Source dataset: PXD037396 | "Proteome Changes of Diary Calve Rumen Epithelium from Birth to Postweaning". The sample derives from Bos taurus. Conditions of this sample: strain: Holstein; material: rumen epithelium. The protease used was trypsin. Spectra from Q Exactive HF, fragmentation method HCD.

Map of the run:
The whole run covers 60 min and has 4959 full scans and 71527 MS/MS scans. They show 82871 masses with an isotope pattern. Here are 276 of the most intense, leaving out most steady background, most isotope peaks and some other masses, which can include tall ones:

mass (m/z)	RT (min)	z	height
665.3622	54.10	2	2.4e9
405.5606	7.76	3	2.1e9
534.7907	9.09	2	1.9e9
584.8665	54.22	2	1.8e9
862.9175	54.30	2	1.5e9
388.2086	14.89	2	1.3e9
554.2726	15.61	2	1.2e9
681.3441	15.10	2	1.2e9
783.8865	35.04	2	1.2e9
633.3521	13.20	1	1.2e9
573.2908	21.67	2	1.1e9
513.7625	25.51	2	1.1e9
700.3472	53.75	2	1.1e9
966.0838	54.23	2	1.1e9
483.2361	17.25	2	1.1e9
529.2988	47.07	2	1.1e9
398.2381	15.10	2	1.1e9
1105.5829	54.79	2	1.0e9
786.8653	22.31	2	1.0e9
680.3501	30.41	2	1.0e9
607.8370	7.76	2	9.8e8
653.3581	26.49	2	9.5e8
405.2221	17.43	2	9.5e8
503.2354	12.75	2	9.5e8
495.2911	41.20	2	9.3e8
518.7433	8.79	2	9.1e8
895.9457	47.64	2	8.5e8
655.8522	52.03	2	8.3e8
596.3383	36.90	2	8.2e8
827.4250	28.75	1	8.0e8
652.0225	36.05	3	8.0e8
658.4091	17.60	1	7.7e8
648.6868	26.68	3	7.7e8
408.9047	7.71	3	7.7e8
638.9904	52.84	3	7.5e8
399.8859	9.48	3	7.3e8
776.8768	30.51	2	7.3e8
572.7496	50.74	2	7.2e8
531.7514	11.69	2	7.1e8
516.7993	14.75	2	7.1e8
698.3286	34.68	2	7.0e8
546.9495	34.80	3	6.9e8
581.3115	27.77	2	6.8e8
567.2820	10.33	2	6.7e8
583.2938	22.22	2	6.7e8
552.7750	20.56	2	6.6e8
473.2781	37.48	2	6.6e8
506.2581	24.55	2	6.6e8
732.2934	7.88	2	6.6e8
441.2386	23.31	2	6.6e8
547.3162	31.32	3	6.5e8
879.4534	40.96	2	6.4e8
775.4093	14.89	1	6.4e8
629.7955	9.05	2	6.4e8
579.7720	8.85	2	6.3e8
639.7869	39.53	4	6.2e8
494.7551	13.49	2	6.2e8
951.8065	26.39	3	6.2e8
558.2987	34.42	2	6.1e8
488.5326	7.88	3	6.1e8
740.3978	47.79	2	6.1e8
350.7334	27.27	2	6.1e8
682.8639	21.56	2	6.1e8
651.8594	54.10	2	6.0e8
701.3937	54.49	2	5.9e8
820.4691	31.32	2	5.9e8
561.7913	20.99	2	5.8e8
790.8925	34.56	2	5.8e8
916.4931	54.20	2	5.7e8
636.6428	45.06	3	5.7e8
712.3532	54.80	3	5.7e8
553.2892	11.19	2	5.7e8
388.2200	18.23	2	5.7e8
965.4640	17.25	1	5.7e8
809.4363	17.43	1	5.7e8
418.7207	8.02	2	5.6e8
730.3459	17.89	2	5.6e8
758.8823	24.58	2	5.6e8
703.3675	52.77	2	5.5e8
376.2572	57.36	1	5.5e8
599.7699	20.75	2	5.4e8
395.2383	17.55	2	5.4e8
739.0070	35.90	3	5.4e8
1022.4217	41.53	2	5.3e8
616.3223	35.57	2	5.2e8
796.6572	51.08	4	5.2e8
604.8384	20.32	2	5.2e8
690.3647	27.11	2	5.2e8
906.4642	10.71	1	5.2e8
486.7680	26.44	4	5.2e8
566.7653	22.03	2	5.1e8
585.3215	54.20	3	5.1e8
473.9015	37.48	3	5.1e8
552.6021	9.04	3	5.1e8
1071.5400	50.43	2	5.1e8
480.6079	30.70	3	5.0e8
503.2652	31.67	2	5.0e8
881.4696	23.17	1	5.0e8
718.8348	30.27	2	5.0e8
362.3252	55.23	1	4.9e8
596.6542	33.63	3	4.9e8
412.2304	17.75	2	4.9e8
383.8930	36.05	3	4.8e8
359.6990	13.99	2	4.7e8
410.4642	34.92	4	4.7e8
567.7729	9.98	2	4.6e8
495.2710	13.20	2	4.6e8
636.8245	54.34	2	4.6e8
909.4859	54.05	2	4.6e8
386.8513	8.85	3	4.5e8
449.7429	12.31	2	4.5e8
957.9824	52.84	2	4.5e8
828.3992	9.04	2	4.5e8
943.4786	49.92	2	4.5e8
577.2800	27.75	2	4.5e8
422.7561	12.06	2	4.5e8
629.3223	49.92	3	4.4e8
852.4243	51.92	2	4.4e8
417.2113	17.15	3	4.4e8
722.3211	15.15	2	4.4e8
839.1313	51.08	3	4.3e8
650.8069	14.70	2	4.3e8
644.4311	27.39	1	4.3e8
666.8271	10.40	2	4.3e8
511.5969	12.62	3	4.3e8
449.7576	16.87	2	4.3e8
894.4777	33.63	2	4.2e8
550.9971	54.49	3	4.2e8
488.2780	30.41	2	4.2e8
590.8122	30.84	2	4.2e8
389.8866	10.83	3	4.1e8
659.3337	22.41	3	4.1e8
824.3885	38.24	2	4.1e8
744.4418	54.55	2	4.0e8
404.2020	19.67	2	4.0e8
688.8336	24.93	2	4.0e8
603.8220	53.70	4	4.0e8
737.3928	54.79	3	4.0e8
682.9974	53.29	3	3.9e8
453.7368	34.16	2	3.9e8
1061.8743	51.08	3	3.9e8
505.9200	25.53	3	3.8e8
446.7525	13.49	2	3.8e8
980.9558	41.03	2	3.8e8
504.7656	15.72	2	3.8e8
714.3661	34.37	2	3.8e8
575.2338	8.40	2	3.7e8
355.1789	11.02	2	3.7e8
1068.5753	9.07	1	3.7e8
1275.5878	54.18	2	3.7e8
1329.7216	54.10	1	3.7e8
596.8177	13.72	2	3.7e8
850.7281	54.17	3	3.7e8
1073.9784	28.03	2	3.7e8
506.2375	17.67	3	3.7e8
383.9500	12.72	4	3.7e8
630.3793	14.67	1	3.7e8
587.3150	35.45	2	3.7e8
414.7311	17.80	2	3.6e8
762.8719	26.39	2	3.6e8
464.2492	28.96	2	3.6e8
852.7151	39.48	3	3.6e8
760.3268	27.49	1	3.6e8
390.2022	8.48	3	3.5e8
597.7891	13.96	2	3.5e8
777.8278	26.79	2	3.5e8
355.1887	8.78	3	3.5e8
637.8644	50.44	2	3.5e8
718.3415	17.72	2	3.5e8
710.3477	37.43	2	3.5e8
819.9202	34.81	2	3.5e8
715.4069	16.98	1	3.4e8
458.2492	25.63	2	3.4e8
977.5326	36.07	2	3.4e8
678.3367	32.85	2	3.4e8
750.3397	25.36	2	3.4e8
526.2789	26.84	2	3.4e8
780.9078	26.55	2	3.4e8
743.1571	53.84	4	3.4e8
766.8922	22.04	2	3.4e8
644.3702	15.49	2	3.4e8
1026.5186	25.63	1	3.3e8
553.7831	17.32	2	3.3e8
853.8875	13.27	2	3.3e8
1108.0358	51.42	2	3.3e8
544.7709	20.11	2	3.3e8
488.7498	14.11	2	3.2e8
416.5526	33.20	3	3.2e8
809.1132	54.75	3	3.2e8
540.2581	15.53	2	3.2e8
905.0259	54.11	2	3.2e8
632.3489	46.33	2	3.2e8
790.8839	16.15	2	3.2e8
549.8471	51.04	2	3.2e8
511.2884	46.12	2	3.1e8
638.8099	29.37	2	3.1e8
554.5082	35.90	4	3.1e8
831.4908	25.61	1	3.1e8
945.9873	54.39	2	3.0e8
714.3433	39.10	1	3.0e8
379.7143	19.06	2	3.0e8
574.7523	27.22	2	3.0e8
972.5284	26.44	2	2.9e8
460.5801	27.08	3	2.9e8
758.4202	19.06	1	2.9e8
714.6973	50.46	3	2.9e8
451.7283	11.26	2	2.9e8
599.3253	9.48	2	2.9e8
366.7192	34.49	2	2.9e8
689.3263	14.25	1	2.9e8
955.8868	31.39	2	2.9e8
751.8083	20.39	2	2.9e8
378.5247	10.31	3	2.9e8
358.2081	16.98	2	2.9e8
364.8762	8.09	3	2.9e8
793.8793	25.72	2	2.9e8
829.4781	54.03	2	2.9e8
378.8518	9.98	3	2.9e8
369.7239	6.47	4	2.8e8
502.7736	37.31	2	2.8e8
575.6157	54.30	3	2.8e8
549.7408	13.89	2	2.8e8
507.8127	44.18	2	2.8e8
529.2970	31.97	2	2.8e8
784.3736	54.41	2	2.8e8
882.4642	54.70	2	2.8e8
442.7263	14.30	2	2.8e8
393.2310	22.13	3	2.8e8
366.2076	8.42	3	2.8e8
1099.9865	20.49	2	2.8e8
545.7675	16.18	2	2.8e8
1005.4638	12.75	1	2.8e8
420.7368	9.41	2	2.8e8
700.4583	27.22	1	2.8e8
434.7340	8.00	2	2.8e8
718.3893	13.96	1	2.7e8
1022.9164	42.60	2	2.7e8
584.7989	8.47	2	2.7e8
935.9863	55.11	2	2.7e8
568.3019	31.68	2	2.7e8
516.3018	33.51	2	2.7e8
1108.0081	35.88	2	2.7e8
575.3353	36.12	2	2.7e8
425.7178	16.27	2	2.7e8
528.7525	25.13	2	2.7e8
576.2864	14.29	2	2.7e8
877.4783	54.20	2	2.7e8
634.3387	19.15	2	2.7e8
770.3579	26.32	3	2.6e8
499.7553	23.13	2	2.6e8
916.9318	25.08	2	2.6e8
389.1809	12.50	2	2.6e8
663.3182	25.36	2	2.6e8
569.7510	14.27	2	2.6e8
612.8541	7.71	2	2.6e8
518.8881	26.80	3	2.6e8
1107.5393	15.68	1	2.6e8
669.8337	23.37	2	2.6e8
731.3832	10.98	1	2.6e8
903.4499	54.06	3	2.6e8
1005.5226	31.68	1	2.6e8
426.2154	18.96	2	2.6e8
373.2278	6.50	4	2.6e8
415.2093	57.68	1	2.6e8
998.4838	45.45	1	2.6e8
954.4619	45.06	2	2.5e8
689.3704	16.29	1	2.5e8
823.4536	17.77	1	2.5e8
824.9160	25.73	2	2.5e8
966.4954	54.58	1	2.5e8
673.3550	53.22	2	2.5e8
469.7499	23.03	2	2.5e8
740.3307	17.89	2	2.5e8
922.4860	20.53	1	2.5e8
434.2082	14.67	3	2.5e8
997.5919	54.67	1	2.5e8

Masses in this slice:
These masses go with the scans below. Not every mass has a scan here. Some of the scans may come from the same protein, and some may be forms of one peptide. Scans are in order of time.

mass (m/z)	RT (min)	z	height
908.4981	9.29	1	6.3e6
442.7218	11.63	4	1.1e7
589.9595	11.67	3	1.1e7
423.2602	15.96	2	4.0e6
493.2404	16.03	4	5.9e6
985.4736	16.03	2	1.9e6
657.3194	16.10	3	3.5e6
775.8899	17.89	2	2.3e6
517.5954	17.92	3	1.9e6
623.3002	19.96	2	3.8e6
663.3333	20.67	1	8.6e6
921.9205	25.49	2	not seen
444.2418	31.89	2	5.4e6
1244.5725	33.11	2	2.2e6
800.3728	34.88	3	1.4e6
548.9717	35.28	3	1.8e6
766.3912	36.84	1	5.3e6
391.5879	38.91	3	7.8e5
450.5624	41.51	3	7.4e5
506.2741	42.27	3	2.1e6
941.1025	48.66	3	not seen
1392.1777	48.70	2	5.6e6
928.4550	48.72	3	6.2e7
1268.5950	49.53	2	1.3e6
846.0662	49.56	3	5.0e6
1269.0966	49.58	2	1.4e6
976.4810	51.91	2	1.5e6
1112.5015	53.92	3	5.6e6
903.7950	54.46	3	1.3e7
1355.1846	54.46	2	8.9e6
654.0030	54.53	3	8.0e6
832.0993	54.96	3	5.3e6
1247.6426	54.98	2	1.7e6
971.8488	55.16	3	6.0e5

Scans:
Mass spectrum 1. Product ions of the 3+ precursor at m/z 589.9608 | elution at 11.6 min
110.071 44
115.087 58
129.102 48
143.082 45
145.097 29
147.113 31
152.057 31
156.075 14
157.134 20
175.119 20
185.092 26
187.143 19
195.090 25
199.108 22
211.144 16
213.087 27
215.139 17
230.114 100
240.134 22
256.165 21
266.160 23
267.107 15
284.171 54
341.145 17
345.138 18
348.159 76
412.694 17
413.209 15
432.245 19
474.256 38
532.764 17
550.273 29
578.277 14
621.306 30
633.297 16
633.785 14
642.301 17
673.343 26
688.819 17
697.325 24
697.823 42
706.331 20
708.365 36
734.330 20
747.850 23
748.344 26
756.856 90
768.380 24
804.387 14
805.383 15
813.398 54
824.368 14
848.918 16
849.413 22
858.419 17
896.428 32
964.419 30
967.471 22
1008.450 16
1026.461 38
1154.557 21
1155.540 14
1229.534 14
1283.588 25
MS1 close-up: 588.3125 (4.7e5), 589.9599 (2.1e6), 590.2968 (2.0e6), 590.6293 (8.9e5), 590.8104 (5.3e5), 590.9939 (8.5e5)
Best hit: AALTQEKEEFAHEHK (prob. 0.99)
Source protein: Malic enzyme (ME1, A0A3Q1MWC7)
Interpreted peaks: 147.113 is y1, 284.171 is y2, 413.209 is y3, 550.273 is y4, 621.306 is y5, 768.380 is y6, 1026.461 is y8, 1154.557 is y9, 1283.588 is y10, 642.301 is y10²⁺, 706.331 is y11²⁺, 756.856 is y12²⁺, 813.398 is y13²⁺, 848.918 is y14²⁺, 143.082 is b2, 256.165 is b3, 129.102 is y1-H2O, 266.160 is y2-H2O, 1008.450 is y8-H2O, 633.297 is y10-H2O²⁺, 633.785 is y10-NH3²⁺, 697.325 is y11-H2O²⁺, 697.823 is y11-NH3²⁺, 747.850 is y12-H2O²⁺, 748.344 is y12-NH3²⁺, 804.387 is y13-H2O²⁺, 734.330 is b13-NH3²⁺, 115.087 is a2, 187.143 is internal LT-CO, 215.139 is internal LT, 230.114 is internal TQ, 267.107 is internal HE, 110.071 is immonium H, 849.413 is y14²⁺ isotope

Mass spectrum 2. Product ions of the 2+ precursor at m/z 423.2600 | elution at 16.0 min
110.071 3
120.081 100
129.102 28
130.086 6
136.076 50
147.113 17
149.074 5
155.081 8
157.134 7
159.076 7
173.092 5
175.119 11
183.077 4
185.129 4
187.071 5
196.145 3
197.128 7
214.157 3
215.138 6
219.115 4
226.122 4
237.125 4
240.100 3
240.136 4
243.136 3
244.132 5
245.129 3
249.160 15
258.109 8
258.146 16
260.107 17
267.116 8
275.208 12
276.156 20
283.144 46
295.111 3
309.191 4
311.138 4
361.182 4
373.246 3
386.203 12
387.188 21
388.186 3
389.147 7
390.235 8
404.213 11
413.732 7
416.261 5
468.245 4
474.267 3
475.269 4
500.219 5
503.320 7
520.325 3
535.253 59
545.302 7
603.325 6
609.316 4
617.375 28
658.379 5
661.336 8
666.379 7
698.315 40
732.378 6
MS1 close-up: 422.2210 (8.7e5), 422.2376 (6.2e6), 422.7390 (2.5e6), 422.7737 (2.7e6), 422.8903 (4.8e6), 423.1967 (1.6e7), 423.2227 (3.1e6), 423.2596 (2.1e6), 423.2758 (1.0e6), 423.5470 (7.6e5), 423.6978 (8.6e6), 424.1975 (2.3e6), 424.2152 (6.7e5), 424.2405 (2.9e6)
Best hit: not identified

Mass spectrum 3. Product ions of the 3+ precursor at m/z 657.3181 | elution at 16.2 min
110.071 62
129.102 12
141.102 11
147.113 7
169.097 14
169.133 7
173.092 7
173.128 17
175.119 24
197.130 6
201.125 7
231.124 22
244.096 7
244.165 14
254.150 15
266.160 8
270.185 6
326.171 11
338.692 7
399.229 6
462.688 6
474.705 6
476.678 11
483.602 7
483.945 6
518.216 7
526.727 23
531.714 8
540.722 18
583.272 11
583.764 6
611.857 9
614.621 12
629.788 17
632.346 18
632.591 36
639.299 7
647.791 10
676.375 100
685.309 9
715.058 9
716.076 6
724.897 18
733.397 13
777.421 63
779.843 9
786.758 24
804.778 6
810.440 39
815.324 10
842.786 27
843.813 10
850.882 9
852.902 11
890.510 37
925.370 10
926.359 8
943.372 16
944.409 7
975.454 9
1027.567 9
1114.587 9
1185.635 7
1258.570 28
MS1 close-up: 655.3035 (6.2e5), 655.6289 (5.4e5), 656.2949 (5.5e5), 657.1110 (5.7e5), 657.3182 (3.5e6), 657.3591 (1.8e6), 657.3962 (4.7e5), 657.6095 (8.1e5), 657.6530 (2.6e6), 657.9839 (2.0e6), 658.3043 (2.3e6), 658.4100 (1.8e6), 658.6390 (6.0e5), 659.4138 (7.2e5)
Best hit: KHNNC[Carbamidomethyl]MASHLTPAVYAR (prob. 0.99)
Source protein: Creatine kinase U-type, mitochondrial (CKMT1, Q9TTK8)
Interpreted peaks: 175.119 is y1, 676.375 is y6, 338.692 is y6²⁺, 777.421 is y7, 890.510 is y8, 1027.567 is y9, 1114.587 is y10, 1185.635 is y11, 852.902 is y15²⁺, 614.621 is y16³⁺, 266.160 is b2, 943.372 is b8, 540.722 is b9²⁺, 647.791 is b11²⁺, 925.370 is b8-H2O, 926.359 is b8-NH3, 531.714 is b9-H2O²⁺, 141.102 is internal PA-CO, 169.097 is internal PA, 110.071 is immonium H

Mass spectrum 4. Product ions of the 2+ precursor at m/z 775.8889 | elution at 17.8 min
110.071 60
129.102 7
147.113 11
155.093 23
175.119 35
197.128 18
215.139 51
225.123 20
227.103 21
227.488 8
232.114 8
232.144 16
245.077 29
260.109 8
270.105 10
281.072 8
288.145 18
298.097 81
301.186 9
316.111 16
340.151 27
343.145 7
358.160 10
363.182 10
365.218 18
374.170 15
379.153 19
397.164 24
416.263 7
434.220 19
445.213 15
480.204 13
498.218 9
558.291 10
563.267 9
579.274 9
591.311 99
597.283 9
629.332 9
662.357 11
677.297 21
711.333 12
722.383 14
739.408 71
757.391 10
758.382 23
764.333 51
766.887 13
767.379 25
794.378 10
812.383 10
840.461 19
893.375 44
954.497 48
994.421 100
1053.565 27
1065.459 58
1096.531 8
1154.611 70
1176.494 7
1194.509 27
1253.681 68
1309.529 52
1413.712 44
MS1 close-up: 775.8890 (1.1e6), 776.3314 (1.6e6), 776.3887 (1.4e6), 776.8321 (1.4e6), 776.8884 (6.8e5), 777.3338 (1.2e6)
Best hit: HC[Carbamidomethyl]VTVNTPPEQLR (prob. 0.99)
Source protein: Leucine-rich PPR motif-containing protein, mitochondrial (LRPPRC, A0AAA9SR44)
Interpreted peaks: 175.119 is y1, 416.263 is y3, 739.408 is y6, 840.461 is y7, 954.497 is y8, 1053.565 is y9, 1154.611 is y10, 1253.681 is y11, 1413.712 is y12, 298.097 is b2, 397.164 is b3, 498.218 is b4, 597.283 is b5, 722.383 is y6-NH3, 379.153 is b3-H2O, 480.204 is b4-H2O, 579.274 is b5-H2O, 766.887 is prec-H2O²⁺, 767.379 is prec-NH3²⁺, 227.103 is internal PE, 110.071 is immonium H
Probable second peptide in the scan: ELDEATESNEAMGR (2+), giving 358.160 is b3, 363.182 is y3, 434.220 is y4, 764.333 is y7, 893.375 is y8, 994.421 is y9, 1065.459 is y10, 1194.509 is y11, 1309.529 is y12

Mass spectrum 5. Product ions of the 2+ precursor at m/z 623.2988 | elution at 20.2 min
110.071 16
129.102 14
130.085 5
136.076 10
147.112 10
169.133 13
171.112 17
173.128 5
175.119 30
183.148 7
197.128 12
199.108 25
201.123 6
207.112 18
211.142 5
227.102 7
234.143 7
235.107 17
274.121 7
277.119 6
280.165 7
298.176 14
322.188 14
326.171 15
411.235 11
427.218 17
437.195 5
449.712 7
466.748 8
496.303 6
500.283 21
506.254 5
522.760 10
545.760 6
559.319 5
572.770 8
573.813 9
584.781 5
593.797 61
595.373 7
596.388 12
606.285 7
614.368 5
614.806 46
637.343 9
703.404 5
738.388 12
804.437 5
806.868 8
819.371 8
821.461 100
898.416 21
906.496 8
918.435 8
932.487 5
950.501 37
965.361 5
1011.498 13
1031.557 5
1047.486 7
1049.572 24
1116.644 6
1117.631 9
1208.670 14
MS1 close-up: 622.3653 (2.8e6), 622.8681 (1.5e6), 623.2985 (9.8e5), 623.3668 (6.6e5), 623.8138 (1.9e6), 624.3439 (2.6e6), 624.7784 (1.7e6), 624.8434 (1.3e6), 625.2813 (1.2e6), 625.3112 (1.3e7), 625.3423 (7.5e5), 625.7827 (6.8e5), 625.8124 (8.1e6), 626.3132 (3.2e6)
Best hit: unidentified

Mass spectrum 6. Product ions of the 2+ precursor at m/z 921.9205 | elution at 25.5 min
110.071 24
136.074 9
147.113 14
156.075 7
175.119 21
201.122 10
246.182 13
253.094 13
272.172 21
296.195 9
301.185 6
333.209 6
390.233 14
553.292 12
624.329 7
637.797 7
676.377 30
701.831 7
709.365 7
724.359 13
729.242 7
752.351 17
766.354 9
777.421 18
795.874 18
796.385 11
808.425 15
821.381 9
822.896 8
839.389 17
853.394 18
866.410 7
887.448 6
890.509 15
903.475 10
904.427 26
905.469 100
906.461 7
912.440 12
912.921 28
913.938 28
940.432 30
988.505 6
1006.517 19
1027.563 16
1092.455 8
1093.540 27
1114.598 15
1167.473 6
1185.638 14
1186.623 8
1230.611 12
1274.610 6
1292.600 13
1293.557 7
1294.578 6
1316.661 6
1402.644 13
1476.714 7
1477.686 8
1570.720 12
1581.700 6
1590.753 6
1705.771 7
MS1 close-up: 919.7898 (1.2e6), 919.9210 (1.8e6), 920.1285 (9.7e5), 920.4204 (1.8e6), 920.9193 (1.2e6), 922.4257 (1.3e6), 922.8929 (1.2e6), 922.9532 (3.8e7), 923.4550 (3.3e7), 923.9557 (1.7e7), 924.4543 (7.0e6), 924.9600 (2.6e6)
Against scan 3, this peptide measures about 127.11 Da lighter. Recurring here: that scan's y1, y6, y7, y8, y9, y10 and y11.
Best hit: HN[Deamidated]NC[Carbamidomethyl]MASHLTPAVYAR (prob. 0.99)
Source protein: Creatine kinase U-type, mitochondrial (CKMT1, Q9TTK8)
Interpreted peaks: 175.119 is y1, 676.377 is y6, 777.421 is y7, 890.509 is y8, 1027.563 is y9, 1114.598 is y10, 1185.638 is y11, 1316.661 is y12, 1476.714 is y13, 1590.753 is y14, 795.874 is y14²⁺, 1705.771 is y15, 853.394 is y15²⁺, 253.094 is b2, 729.242 is b6, 1167.473 is b10, 912.921 is prec-H2O²⁺, 110.071 is immonium H, 136.074 is immonium Y

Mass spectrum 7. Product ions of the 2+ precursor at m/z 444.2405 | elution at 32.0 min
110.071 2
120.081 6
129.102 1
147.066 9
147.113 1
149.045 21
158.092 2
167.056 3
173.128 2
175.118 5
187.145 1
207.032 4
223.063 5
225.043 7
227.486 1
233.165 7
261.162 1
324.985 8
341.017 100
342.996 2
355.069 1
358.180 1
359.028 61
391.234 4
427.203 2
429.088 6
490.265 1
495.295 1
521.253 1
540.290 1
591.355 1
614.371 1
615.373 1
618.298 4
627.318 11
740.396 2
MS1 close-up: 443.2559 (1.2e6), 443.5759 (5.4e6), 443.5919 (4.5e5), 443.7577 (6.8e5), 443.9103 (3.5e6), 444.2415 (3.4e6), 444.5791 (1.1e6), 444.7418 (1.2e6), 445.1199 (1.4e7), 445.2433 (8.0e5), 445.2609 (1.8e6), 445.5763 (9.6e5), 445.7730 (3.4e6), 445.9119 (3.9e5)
Best hit: FISIHDR (prob. 0.85)
Source protein: Malic enzyme (ME1, A0A3Q1MWC7)
Interpreted peaks: 175.118 is y1, 427.203 is y3, 540.290 is y4, 627.318 is y5, 740.396 is y6, 261.162 is b2, 158.092 is y1-NH3, 233.165 is a2, 110.071 is immonium H, 120.081 is immonium F

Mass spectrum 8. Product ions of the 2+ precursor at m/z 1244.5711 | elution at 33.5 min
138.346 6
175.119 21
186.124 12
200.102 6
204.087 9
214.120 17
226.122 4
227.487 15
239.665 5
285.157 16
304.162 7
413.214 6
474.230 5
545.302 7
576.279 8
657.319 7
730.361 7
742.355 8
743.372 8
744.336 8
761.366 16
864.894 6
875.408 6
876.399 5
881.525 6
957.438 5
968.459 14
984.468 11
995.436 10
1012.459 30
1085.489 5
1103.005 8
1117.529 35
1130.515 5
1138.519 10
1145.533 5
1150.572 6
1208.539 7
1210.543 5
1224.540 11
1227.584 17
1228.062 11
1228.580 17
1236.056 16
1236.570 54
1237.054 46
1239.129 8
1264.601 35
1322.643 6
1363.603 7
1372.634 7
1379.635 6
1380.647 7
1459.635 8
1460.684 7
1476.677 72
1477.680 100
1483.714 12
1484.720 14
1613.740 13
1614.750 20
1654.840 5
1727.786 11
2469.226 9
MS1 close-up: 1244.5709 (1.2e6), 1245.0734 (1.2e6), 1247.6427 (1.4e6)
Best hit: NVAQYNANHPDFPMQSEQLER (prob. 0.99)
Source protein: Cytoplasmic dynein 1 heavy chain 1 (DYNC1H1, E1BDX8)
Interpreted peaks: 175.119 is y1, 304.162 is y2, 545.302 is y4, 1117.529 is y9, 1264.601 is y10, 1379.635 is y11, 1476.677 is y12, 1613.740 is y13, 214.120 is b2, 285.157 is b3, 413.214 is b4, 576.279 is b5, 761.366 is b7, 875.408 is b8, 1012.459 is b9, 1224.540 is b11, 1727.786 is b15, 657.319 is y5-NH3, 743.372 is y6-H2O, 1459.635 is y12-NH3, 744.336 is b7-NH3, 995.436 is b9-NH3, 186.124 is a2, 984.468 is a9, 1236.056 is prec-NH3²⁺, 200.102 is internal AQ, 1380.647 is y11 isotope, 1477.680 is y12 isotope, 1614.750 is y13 isotope

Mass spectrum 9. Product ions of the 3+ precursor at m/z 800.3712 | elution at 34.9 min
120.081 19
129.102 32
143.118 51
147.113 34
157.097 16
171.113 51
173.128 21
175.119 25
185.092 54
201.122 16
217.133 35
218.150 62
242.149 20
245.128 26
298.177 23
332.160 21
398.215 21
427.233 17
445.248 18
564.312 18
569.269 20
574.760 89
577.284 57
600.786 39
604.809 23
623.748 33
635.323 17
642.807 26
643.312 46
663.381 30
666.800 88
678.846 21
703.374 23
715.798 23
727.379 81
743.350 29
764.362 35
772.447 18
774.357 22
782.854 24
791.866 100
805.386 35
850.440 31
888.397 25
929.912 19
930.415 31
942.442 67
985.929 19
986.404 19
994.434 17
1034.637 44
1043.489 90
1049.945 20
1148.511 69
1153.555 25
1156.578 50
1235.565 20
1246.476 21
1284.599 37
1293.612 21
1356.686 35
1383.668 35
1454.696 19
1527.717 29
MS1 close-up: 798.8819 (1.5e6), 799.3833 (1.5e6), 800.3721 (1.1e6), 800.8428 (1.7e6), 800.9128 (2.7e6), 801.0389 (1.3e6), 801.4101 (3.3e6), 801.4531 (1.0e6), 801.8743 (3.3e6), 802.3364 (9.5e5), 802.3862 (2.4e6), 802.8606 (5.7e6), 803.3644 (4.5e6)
Best hit: AVLQENGC[Carbamidomethyl]PHDDNVFSQAELR (prob. 0.90)
Source protein: Leucine-rich PPR motif-containing protein, mitochondrial (LRPPRC, A0AAA9SR44)
Interpreted peaks: 175.119 is y1, 703.374 is y6, 850.440 is y7, 1293.612 is y11, 1527.717 is y13, 764.362 is y13²⁺, 929.912 is y16²⁺, 994.434 is y17²⁺, 171.113 is b2, 985.929 is y17-NH3²⁺, 1049.945 is y18-NH3²⁺, 143.118 is a2, 120.081 is immonium F, 930.415 is y16²⁺ isotope

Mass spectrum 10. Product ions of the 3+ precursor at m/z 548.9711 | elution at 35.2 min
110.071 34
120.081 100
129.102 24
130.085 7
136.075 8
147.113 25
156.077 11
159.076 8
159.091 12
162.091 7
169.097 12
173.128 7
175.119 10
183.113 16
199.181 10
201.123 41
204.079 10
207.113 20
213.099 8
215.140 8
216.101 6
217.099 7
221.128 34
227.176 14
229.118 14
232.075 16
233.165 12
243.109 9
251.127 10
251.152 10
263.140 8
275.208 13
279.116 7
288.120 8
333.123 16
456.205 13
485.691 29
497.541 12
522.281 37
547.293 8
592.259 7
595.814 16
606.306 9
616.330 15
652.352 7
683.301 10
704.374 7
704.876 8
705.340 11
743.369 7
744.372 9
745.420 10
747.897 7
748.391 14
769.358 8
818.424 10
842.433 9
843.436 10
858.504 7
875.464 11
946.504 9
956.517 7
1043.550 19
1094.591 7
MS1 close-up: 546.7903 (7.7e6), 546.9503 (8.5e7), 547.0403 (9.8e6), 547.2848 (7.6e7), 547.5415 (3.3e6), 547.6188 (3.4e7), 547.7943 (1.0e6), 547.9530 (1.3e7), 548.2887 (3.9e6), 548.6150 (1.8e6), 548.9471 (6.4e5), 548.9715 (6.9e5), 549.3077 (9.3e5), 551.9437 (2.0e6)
Best hit: EVLLFPAMKPEDKK (prob. 0.99)
Source protein: Lysine--tRNA ligase (KARS1, F1MMK8)
Interpreted peaks: 147.113 is y1, 275.208 is y2, 616.330 is y5, 875.464 is y7, 946.504 is y8, 1043.550 is y9, 522.281 is y9²⁺, 595.814 is y10²⁺, 652.352 is y11²⁺, 229.118 is b2, 129.102 is y1-H2O, 130.085 is y1-NH3, 201.123 is a2, 120.081 is immonium F

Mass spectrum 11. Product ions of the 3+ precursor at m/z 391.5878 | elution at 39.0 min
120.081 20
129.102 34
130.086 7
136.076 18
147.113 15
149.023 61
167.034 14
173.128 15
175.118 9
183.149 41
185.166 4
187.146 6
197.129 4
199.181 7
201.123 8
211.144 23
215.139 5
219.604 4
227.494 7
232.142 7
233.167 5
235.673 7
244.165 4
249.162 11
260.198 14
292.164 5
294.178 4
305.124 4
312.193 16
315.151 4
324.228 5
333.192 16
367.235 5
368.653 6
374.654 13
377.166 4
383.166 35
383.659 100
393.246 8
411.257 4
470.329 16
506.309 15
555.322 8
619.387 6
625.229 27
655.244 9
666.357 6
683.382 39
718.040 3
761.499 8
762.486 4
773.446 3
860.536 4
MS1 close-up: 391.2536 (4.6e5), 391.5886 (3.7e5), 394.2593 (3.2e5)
Best hit: unknown

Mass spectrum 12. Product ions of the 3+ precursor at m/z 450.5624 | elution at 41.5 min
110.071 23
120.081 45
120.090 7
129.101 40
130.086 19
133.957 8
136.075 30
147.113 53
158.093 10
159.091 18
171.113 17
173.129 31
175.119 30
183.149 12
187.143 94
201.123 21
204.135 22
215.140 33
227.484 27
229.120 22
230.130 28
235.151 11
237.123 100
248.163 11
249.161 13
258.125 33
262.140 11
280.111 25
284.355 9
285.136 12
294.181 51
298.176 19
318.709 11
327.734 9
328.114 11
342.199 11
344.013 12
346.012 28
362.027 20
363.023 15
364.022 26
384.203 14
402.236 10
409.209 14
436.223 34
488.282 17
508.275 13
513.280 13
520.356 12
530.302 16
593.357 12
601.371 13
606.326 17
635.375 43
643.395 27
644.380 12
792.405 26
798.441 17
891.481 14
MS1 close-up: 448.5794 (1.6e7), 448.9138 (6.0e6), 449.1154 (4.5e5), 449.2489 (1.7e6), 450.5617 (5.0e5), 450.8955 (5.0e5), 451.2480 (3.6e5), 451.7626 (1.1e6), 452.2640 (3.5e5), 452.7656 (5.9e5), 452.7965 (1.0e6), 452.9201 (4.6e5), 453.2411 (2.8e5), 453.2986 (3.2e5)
Best hit: no confident match

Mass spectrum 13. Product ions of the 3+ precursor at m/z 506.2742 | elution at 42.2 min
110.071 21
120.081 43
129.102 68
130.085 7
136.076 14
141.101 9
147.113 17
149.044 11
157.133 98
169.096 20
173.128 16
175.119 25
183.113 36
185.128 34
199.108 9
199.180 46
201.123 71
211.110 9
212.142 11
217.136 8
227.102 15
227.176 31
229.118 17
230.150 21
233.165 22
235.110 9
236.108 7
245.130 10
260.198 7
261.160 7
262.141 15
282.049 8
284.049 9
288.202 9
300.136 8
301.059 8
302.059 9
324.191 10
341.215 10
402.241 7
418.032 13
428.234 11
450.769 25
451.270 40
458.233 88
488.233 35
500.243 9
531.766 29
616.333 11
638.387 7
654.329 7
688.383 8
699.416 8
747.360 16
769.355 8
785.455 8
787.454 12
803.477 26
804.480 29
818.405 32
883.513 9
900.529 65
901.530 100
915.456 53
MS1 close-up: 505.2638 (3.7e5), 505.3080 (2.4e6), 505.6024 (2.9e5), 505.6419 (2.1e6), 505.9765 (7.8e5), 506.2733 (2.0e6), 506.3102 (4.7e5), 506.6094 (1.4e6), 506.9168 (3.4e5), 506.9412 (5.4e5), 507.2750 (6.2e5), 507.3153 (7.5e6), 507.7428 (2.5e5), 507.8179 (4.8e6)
Relative to scan 10, this peptide measures about 128.09 Da lighter. Shared peaks include that scan's b2 and y1. Moved by the same mass, divided by the ion's charge: that scan's y5 to 488.233 (y4 here), y7 to 747.360 (y6 here), y8 to 818.405 (y7 here), y9 to 915.456 (y8 here), y9²⁺ to 458.233 (y8²⁺ here).
Best hit: EVLLFPAMKPEDK (prob. 0.99)
Source protein: Lysine--tRNA ligase (KARS1, F1MMK8)
Interpreted peaks: 147.113 is y1, 262.141 is y2, 488.233 is y4, 616.333 is y5, 747.360 is y6, 818.405 is y7, 915.456 is y8, 458.233 is y8²⁺, 531.766 is y9²⁺, 229.118 is b2, 129.102 is y1-H2O, 130.085 is y1-NH3, 236.108 is y4-NH3²⁺, 211.110 is b2-H2O, 324.191 is b3-H2O, 201.123 is a2, 300.136 is internal PAM, 428.234 is internal PAMK, 654.329 is internal PAMKPE, 120.081 is immonium F

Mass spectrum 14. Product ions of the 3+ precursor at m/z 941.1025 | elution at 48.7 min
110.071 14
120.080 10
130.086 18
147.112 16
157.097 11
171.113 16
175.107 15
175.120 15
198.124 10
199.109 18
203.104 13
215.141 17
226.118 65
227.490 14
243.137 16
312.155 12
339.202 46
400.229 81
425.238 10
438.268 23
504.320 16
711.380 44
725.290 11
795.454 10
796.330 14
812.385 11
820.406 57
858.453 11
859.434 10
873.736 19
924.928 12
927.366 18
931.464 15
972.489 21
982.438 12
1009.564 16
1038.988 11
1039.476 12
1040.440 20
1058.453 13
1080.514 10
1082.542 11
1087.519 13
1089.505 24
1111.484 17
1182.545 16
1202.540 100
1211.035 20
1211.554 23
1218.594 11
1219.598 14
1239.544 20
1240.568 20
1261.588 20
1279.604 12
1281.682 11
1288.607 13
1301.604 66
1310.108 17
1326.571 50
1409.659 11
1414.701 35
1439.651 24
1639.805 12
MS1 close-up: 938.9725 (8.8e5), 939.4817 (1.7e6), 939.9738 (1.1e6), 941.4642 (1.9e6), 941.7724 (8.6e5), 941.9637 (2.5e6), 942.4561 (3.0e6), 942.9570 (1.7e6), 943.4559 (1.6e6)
Best hit: TTPTGWTLDQC[Carbamidomethyl]IQTGVDNPGHPFIK and a calcium ion in place of two protons (+37.947 Da), position not fixed by the fragments (prob. 0.40)
Source protein: Creatine kinase U-type, mitochondrial (CKMT1, Q9TTK8), if the peptide is right
Interpreted peaks: 147.112 is y1, 504.320 is y4, 795.454 is y7, 924.928 is y16²⁺, 982.438 is y17²⁺, 1038.988 is y18²⁺, 1089.505 is y19²⁺, 1182.545 is y20²⁺, 1261.588 is y22²⁺, 1310.108 is y23²⁺, 873.736 is y23³⁺, 203.104 is b2, 130.086 is y1-NH3, 1301.604 is y12-H2O, 1202.540 is y21-NH3²⁺, 175.107 is a2, 110.071 is immonium H, 120.080 is immonium F

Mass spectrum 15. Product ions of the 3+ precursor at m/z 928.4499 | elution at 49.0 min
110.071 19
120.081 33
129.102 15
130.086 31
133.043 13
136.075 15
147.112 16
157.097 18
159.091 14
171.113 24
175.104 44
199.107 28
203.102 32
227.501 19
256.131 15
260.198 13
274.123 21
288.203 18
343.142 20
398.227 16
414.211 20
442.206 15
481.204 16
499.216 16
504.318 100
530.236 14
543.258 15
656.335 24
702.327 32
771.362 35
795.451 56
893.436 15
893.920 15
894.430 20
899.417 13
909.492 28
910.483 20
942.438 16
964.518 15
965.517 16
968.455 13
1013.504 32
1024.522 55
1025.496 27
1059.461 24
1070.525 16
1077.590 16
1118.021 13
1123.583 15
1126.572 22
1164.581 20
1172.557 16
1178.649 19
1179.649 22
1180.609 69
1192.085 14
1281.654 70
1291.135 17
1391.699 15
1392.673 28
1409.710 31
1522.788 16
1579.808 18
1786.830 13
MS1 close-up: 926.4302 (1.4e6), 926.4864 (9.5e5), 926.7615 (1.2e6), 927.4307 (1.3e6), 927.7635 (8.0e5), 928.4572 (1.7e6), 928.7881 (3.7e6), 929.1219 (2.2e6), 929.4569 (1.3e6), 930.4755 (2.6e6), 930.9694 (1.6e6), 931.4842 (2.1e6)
Best hit: TTPTGWTLDQC[Carbamidomethyl]IQTGVDNPGHPFIK (prob. 0.99)
Source protein: Creatine kinase U-type, mitochondrial (CKMT1, Q9TTK8)
Interpreted peaks: 147.112 is y1, 260.198 is y2, 504.318 is y4, 795.451 is y7, 398.227 is y7²⁺, 909.492 is y8, 1024.522 is y9, 1123.583 is y10, 1180.609 is y11, 1281.654 is y12, 1409.710 is y13, 1522.788 is y14, 1070.525 is y19²⁺, 1192.085 is y21²⁺, 1291.135 is y23²⁺, 203.102 is b2, 129.102 is y1-H2O, 130.086 is y1-NH3, 1391.699 is y13-H2O, 1392.673 is y13-NH3, 175.104 is a2, 157.097 is internal GV, 171.113 is internal TP-CO, 199.107 is internal TP, 256.131 is internal PTG, 274.123 is internal C[Carbamidomethyl]I, 442.206 is internal PTGW, 530.236 is internal QC[Carbamidomethyl]IQ, 543.258 is internal PTGWT, 656.335 is internal PTGWTL, 110.071 is immonium H, 120.081 is immonium F, 133.043 is immonium C(cam), 159.091 is immonium W

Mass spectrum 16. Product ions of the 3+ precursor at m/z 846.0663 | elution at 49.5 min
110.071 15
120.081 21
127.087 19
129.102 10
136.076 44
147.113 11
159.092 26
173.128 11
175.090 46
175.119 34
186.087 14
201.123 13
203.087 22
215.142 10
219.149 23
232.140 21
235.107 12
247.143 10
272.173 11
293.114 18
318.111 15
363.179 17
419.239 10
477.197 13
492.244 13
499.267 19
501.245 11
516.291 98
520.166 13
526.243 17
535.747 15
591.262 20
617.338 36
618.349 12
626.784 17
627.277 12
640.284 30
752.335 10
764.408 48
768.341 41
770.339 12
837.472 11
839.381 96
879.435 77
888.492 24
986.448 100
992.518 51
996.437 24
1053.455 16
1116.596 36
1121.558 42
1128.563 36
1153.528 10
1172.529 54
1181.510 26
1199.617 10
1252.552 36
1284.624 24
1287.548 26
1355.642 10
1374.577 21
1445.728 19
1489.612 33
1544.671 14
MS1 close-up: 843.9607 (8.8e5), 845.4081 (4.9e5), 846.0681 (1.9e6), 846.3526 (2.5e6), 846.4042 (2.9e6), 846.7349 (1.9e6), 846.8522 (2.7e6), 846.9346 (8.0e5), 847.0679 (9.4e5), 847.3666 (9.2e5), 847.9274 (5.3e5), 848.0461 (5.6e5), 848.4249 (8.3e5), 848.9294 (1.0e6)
Best hit: VTYHPDGPEGQAYEIDFTPPFR (prob. 0.99)
Source protein: Lysine--tRNA ligase (KARS1, F1MMK8)
Interpreted peaks: 175.119 is y1, 419.239 is y3, 516.291 is y4, 617.338 is y5, 764.408 is y6, 879.435 is y7, 992.518 is y8, 1121.558 is y9, 1284.624 is y10, 201.123 is b2, 501.245 is b4, 770.339 is b7, 996.437 is b9, 1053.455 is b10, 1181.510 is b11, 591.262 is b11²⁺, 1252.552 is b12, 626.784 is b12²⁺, 1544.671 is b14, 499.267 is y4-NH3, 752.335 is b7-H2O, 1172.529 is b21-H2O²⁺, 173.128 is a2, 1153.528 is a11, 186.087 is internal GQ, 235.107 is internal AY, 293.114 is internal YE, 110.071 is immonium H, 120.081 is immonium F, 136.076 is immonium Y
Probable second peptide in the scan: AMDSDWFAQNYMGR (2+), giving 232.140 is y2, 318.111 is b3, 363.179 is y3, 520.166 is b5, 526.243 is y4, 640.284 is y5, 768.341 is y6, 839.381 is y7, 986.448 is y8, 1287.548 is y10, 1374.577 is y11, 1489.612 is y12

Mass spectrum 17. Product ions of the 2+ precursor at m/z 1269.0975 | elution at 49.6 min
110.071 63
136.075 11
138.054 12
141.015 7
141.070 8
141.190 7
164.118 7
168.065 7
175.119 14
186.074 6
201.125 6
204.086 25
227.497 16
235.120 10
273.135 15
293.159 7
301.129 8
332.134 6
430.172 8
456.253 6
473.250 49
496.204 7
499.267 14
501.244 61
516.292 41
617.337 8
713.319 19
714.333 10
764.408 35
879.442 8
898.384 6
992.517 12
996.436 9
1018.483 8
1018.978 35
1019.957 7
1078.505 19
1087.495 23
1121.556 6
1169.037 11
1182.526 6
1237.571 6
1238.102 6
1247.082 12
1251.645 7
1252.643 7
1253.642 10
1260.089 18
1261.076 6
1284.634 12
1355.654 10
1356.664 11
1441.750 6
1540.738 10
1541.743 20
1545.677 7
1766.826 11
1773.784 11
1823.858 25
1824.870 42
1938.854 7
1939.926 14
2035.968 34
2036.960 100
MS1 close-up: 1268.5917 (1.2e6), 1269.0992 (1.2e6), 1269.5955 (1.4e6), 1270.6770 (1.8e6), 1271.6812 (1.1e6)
Best hit: VTYHPDGPEGQAYEIDFTPPFR with an M+1 precursor (prob. 0.99)
Source protein: Lysine--tRNA ligase (KARS1, F1MMK8)
Interpreted peaks: 175.119 is y1, 516.292 is y4, 617.337 is y5, 764.408 is y6, 879.442 is y7, 992.517 is y8, 1121.556 is y9, 1284.634 is y10, 1355.654 is y11, 1540.738 is y13, 1766.826 is y15, 1823.858 is y16, 1938.854 is y17, 2035.968 is y18, 1018.483 is y18²⁺, 201.125 is b2, 501.244 is b4, 713.319 is b6, 996.436 is b9, 499.267 is y4-NH3, 1078.505 is y19-NH3²⁺, 473.250 is a4, 1260.089 is prec-NH3²⁺, 235.120 is internal HP, 273.135 is internal YH-CO, 301.129 is internal YH, 496.204 is internal PDGPE, 110.071 is immonium H, 136.075 is immonium Y, 1018.978 is y18²⁺ isotope, 1356.664 is y11 isotope, 1541.743 is y13 isotope, 1824.870 is y16 isotope, 2036.960 is y18 isotope

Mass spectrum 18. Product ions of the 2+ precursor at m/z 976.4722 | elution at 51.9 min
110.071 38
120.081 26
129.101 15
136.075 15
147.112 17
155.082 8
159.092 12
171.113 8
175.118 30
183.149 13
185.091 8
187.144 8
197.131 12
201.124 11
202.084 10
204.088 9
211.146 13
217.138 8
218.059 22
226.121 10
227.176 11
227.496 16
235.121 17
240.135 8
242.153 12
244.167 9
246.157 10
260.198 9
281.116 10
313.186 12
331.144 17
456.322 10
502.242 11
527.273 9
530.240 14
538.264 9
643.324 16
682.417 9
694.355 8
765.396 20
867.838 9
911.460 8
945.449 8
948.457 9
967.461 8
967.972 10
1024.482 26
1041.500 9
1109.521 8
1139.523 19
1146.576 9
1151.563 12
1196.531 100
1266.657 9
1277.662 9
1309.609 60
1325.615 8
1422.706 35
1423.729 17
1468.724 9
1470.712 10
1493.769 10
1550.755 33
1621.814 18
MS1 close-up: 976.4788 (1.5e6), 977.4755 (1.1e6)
Best hit: GC[Carbamidomethyl]LAGALLGDC[Carbamidomethyl]VGAVYEAR (prob. 0.99)
Source protein: ADP-ribosylhydrolase ARH3 (ADPRS, Q3SYV9)
Interpreted peaks: 175.118 is y1, 246.157 is y2, 538.264 is y4, 765.396 is y7, 1024.482 is y9, 1139.523 is y10, 1196.531 is y11, 1309.609 is y12, 1422.706 is y13, 1493.769 is y14, 1550.755 is y15, 1621.814 is y16, 218.059 is b2, 331.144 is b3, 530.240 is b6, 643.324 is b7, 502.242 is a6, 967.461 is prec-H2O²⁺, 967.972 is prec-NH3²⁺, 171.113 is internal LG, 227.176 is internal LL, 313.186 is internal LAGA, 136.075 is immonium Y

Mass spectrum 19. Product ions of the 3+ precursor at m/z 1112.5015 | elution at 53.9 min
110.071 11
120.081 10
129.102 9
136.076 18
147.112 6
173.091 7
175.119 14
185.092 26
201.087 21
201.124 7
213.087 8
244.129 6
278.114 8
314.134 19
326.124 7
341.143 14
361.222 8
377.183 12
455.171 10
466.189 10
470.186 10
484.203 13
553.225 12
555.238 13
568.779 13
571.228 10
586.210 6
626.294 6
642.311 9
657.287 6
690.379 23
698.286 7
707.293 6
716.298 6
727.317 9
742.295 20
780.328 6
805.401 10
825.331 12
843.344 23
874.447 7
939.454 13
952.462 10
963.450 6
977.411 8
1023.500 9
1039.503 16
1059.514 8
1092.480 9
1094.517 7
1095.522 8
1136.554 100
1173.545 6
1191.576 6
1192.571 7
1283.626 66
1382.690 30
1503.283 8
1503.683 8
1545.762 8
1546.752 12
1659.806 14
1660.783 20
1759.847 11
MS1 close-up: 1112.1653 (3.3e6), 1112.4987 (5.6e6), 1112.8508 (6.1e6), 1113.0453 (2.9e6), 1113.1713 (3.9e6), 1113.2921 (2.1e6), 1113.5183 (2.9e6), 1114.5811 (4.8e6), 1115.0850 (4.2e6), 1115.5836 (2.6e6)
Best hit: GMHEMGVTPDQETYVN[Deamidated]YVFPSFDSIESVR (prob. 0.90); else GMHEMGVTPDQETYVNYVFPSFDSIESVR with an M+1 precursor (prob. 0.05)
The extra dalton could be deamidation or an isotope peak.
Source protein: Leucine-rich PPR motif-containing protein, mitochondrial (LRPPRC, A0AAA9SR44)
Interpreted peaks, taking the likeliest candidate: 175.119 is y1, 361.222 is y3, 690.379 is y6, 805.401 is y7, 952.462 is y8, 1039.503 is y9, 1136.554 is y10, 568.779 is y10²⁺, 1283.626 is y11, 642.311 is y11²⁺, 1382.690 is y12, 1545.762 is y13, 1660.783 is y14, 1759.847 is y15, 326.124 is b3, 455.171 is b4, 586.210 is b5, 742.295 is b7, 843.344 is b8, 707.293 is b13²⁺, 977.411 is b17²⁺, 825.331 is b8-H2O, 698.286 is b13-H2O²⁺, 185.092 is internal PS, 201.124 is internal VT, 213.087 is internal PD, 314.134 is internal TPD, 341.143 is internal PDQ, 470.186 is internal PDQE, 110.071 is immonium H, 120.081 is immonium F, 136.076 is immonium Y, 1546.752 is y13 isotope

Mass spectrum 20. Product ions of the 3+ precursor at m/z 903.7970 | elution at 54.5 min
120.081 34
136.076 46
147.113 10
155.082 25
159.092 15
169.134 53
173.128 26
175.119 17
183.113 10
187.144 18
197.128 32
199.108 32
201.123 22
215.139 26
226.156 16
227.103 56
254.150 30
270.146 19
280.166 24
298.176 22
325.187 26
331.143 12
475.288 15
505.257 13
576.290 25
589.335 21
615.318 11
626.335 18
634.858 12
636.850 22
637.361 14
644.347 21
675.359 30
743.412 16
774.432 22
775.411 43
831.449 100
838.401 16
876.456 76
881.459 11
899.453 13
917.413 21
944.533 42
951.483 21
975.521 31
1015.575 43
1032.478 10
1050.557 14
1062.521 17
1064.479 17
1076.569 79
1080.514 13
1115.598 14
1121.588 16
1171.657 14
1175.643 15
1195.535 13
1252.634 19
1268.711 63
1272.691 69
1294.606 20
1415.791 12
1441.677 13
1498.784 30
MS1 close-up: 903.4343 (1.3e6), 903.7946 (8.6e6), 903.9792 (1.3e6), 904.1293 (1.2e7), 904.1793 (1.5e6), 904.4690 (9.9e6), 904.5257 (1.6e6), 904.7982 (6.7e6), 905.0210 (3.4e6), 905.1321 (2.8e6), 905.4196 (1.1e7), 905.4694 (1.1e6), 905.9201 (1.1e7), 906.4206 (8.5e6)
Best hit: TLYPGQGNNSYVFPGVALGVVAC[Carbamidomethyl]GLR (prob. 0.99)
Source protein: Malic enzyme (ME1, A0A3Q1MWC7)
Interpreted peaks: 175.119 is y1, 505.257 is y4, 576.290 is y5, 675.359 is y6, 774.432 is y7, 831.449 is y8, 944.533 is y9, 1015.575 is y10, 1171.657 is y12, 1268.711 is y13, 634.858 is y13²⁺, 1415.791 is y14, 215.139 is b2, 1032.478 is b10, 1195.535 is b11, 1294.606 is b12, 1441.677 is b13, 197.128 is b2-H2O, 187.144 is a2, 254.150 is internal PGV, 325.187 is internal PGVA, 331.143 is internal VAC[Carbamidomethyl], 120.081 is immonium F, 136.076 is immonium Y
Probable second peptide in the scan: ISSIQATTAAGSGHPTSC[Carbamidomethyl]C[Carbamidomethyl]SAAEIMAVLFFHTMR (4+), giving 201.123 is b2, 838.401 is y6, 951.483 is y7, 1050.557 is y8, 1121.588 is y9, 1252.634 is y10

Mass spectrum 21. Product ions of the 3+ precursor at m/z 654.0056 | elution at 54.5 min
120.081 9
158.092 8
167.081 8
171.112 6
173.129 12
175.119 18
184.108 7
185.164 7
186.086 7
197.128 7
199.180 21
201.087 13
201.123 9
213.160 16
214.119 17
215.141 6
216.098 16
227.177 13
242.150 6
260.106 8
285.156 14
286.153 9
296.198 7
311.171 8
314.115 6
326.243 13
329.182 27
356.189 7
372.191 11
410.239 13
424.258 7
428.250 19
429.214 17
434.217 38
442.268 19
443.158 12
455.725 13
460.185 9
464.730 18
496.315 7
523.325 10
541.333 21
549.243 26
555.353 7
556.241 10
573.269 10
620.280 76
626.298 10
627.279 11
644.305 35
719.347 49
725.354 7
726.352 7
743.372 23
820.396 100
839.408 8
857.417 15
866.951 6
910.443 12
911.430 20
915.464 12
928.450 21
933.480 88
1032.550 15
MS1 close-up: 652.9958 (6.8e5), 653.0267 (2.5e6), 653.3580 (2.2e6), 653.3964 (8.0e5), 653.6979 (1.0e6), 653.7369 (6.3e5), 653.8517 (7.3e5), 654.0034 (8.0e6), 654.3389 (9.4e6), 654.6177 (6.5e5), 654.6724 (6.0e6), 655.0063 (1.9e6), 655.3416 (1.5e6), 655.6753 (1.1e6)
Best hit: QMAEIAVNAVLTVADMQR (prob. 0.99)
Source protein: T-complex protein 1 subunit epsilon (CCT5, F1MWD3)
Interpreted peaks: 175.119 is y1, 434.217 is y3, 549.243 is y4, 620.280 is y5, 719.347 is y6, 820.396 is y7, 933.480 is y8, 1032.550 is y9, 260.106 is b2, 460.185 is b4, 573.269 is b5, 644.305 is b6, 743.372 is b7, 857.417 is b8, 928.450 is b9, 158.092 is y1-NH3, 286.153 is y2-NH3, 915.464 is y8-H2O, 314.115 is b3-NH3, 443.158 is b4-NH3, 556.241 is b5-NH3, 626.298 is b6-H2O, 627.279 is b6-NH3, 726.352 is b7-NH3, 839.408 is b8-H2O, 910.443 is b9-H2O, 911.430 is b9-NH3, 171.112 is internal AV, 173.129 is internal TV-CO, 185.164 is internal VL-CO, 186.086 is internal NA, 197.128 is internal LT-H2O, 201.087 is internal AE, 201.123 is internal TV, 213.160 is internal VL, 214.119 is internal VN, 215.141 is internal LT, 285.156 is internal AVN

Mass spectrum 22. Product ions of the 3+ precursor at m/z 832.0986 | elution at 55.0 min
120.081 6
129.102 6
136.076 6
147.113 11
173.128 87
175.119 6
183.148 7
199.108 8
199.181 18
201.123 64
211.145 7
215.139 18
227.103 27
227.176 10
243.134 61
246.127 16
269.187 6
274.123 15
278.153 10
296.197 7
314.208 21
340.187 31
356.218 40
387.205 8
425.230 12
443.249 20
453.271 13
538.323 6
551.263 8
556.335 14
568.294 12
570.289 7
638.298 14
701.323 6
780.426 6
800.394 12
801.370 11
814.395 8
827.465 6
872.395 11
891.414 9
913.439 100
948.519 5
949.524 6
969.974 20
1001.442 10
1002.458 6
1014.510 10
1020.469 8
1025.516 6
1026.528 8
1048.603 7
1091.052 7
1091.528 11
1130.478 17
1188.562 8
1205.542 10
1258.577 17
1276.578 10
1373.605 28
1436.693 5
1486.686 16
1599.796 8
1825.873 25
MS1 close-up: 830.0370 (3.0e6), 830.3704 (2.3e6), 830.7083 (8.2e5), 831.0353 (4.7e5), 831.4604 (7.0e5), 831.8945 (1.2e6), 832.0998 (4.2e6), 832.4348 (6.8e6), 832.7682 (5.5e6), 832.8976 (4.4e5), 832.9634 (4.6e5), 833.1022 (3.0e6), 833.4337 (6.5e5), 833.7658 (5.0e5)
Best hit: SLLELIPELIDKEEAYSC[Carbamidomethyl]LMK (prob. 0.99)
Source protein: Leucine-rich PPR motif-containing protein, mitochondrial (LRPPRC, A0AAA9SR44)
Interpreted peaks: 147.113 is y1, 278.153 is y2, 551.263 is y4, 638.298 is y5, 801.370 is y6, 872.395 is y7, 1001.442 is y8, 1130.478 is y9, 1258.577 is y10, 1373.605 is y11, 1486.686 is y12, 1599.796 is y13, 800.394 is y13²⁺, 1825.873 is y15, 913.439 is y15²⁺, 969.974 is y16²⁺, 1026.528 is y17²⁺, 1091.052 is y18²⁺, 201.123 is b2, 314.208 is b3, 443.249 is b4, 556.335 is b5, 129.102 is y1-H2O, 296.197 is b3-H2O, 538.323 is b5-H2O, 173.128 is a2, 183.148 is internal IP-CO, 199.108 is internal PE-CO, 199.181 is internal LL-CO, 211.145 is internal IP, 215.139 is internal LE-CO, 227.103 is internal PE, 227.176 is internal LL, 243.134 is internal LE, 246.127 is internal C[Carbamidomethyl]L-CO, 274.123 is internal C[Carbamidomethyl]L, 340.187 is internal IPE, 356.218 is internal LLE, 453.271 is internal ELIP, 568.294 is internal PELID, 136.076 is immonium Y

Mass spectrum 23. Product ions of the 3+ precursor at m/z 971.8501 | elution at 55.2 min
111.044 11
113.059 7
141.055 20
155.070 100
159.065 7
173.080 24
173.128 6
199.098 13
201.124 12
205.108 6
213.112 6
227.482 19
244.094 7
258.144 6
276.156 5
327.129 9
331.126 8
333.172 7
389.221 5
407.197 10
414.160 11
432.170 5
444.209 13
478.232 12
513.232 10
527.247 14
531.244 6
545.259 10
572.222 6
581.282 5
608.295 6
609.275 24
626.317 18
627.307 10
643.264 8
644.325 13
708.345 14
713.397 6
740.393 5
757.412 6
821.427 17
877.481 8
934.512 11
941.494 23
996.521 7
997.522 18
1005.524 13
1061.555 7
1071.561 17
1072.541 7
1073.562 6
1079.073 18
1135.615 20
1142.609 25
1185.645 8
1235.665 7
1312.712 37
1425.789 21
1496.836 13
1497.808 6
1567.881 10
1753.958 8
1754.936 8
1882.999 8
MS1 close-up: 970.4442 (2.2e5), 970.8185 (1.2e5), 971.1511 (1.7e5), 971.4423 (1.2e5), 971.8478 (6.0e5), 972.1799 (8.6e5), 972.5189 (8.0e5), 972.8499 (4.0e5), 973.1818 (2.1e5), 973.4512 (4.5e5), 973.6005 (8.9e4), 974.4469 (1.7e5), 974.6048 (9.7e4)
Best hit: LSDQTVLFQGAGEAALGIAHLIVMAMEK (prob. 0.99)
Source protein: Malic enzyme (ME1, A0A3Q1MWC7)
Interpreted peaks: 276.156 is y2, 407.197 is y3, 478.232 is y4, 609.275 is y5, 708.345 is y6, 821.427 is y7, 934.512 is y8, 1071.561 is y9, 1142.609 is y10, 1312.712 is y12, 1425.789 is y13, 713.397 is y13²⁺, 1496.836 is y14, 1567.881 is y15, 1753.958 is y17, 877.481 is y17²⁺, 941.494 is y19²⁺, 1005.524 is y20²⁺, 1079.073 is y21²⁺, 1135.615 is y22²⁺, 1235.665 is y24²⁺, 201.124 is b2, 444.209 is b4, 545.259 is b5, 644.325 is b6, 757.412 is b7, 258.144 is y2-H2O, 996.521 is y20-H2O²⁺, 527.247 is b5-H2O, 626.317 is b6-H2O, 627.307 is b6-NH3, 740.393 is b7-NH3, 1072.541 is b10-NH3, 173.128 is a2, 244.094 is internal DQ, 331.126 is internal SDQ, 389.221 is internal LFQ, 432.170 is internal SDQT

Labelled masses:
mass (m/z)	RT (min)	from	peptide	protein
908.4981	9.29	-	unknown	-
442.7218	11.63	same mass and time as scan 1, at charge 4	AALTQEKEEFAHEHK	ME1
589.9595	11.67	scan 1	AALTQEKEEFAHEHK	ME1
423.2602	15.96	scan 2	unknown	-
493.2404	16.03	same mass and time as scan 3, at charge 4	KHNNC[Carbamidomethyl]MASHLTPAVYAR	CKMT1
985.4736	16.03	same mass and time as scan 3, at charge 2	KHNNC[Carbamidomethyl]MASHLTPAVYAR	CKMT1
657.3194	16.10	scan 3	KHNNC[Carbamidomethyl]MASHLTPAVYAR	CKMT1
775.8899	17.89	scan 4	HC[Carbamidomethyl]VTVNTPPEQLR	LRPPRC
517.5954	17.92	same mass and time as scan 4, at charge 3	HC[Carbamidomethyl]VTVNTPPEQLR	LRPPRC
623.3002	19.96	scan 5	unknown	-
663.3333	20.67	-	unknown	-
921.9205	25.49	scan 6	HN[Deamidated]NC[Carbamidomethyl]MASHLTPAVYAR	CKMT1
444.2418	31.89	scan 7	FISIHDR	ME1
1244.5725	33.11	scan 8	NVAQYNANHPDFPMQSEQLER	DYNC1H1
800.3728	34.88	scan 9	AVLQENGC[Carbamidomethyl]PHDDNVFSQAELR	LRPPRC
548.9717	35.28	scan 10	EVLLFPAMKPEDKK	KARS1
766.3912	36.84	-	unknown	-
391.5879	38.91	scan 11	unknown	-
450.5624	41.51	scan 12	unknown	-
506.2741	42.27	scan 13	EVLLFPAMKPEDK	KARS1
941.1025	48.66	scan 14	TTPTGWTLDQC[Carbamidomethyl]IQTGVDNPGHPFIK + a calcium ion in place of two protons (+37.947 Da) (site open) (only a guess)	CKMT1, if the peptide is right
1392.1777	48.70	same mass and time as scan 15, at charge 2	TTPTGWTLDQC[Carbamidomethyl]IQTGVDNPGHPFIK	CKMT1
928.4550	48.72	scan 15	TTPTGWTLDQC[Carbamidomethyl]IQTGVDNPGHPFIK	CKMT1
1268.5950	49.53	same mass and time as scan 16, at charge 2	VTYHPDGPEGQAYEIDFTPPFR	KARS1
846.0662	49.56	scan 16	VTYHPDGPEGQAYEIDFTPPFR	KARS1
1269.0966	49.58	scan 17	VTYHPDGPEGQAYEIDFTPPFR with an M+1 precursor	KARS1
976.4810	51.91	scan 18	GC[Carbamidomethyl]LAGALLGDC[Carbamidomethyl]VGAVYEAR	ADPRS
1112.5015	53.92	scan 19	GMHEMGVTPDQETYVN[Deamidated]YVFPSFDSIESVR	LRPPRC
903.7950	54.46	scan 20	TLYPGQGNNSYVFPGVALGVVAC[Carbamidomethyl]GLR	ME1
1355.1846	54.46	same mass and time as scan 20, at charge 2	TLYPGQGNNSYVFPGVALGVVAC[Carbamidomethyl]GLR	ME1
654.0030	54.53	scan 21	QMAEIAVNAVLTVADMQR	CCT5
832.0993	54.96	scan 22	SLLELIPELIDKEEAYSC[Carbamidomethyl]LMK	LRPPRC
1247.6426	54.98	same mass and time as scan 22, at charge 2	SLLELIPELIDKEEAYSC[Carbamidomethyl]LMK	LRPPRC
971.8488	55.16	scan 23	LSDQTVLFQGAGEAALGIAHLIVMAMEK	ME1

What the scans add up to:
- Scans 1, 7, 20 and 23: 4 peptides of Malic enzyme (ME1, A0A3Q1MWC7). These scans cover residues 121-127, 289-316, 342-356 and 443-468 of its 568 residues.
- Scans 3, 6 and 15: 3 peptides of Creatine kinase U-type, mitochondrial (CKMT1, Q9TTK8). These scans cover residues 58-74 and 79-103 of its 416 residues. Scan 14 may belong here too.
- Scans 4, 9, 19 and 22: 4 peptides of Leucine-rich PPR motif-containing protein, mitochondrial (LRPPRC, A0AAA9SR44). These scans cover residues 380-392, 465-514 and 1316-1336 of its 1404 residues.
- Scans 10, 13, 16 and 17: 3 peptides of Lysine--tRNA ligase (KARS1, F1MMK8). These scans cover residues 551-572 and 746-759 of its 777 residues.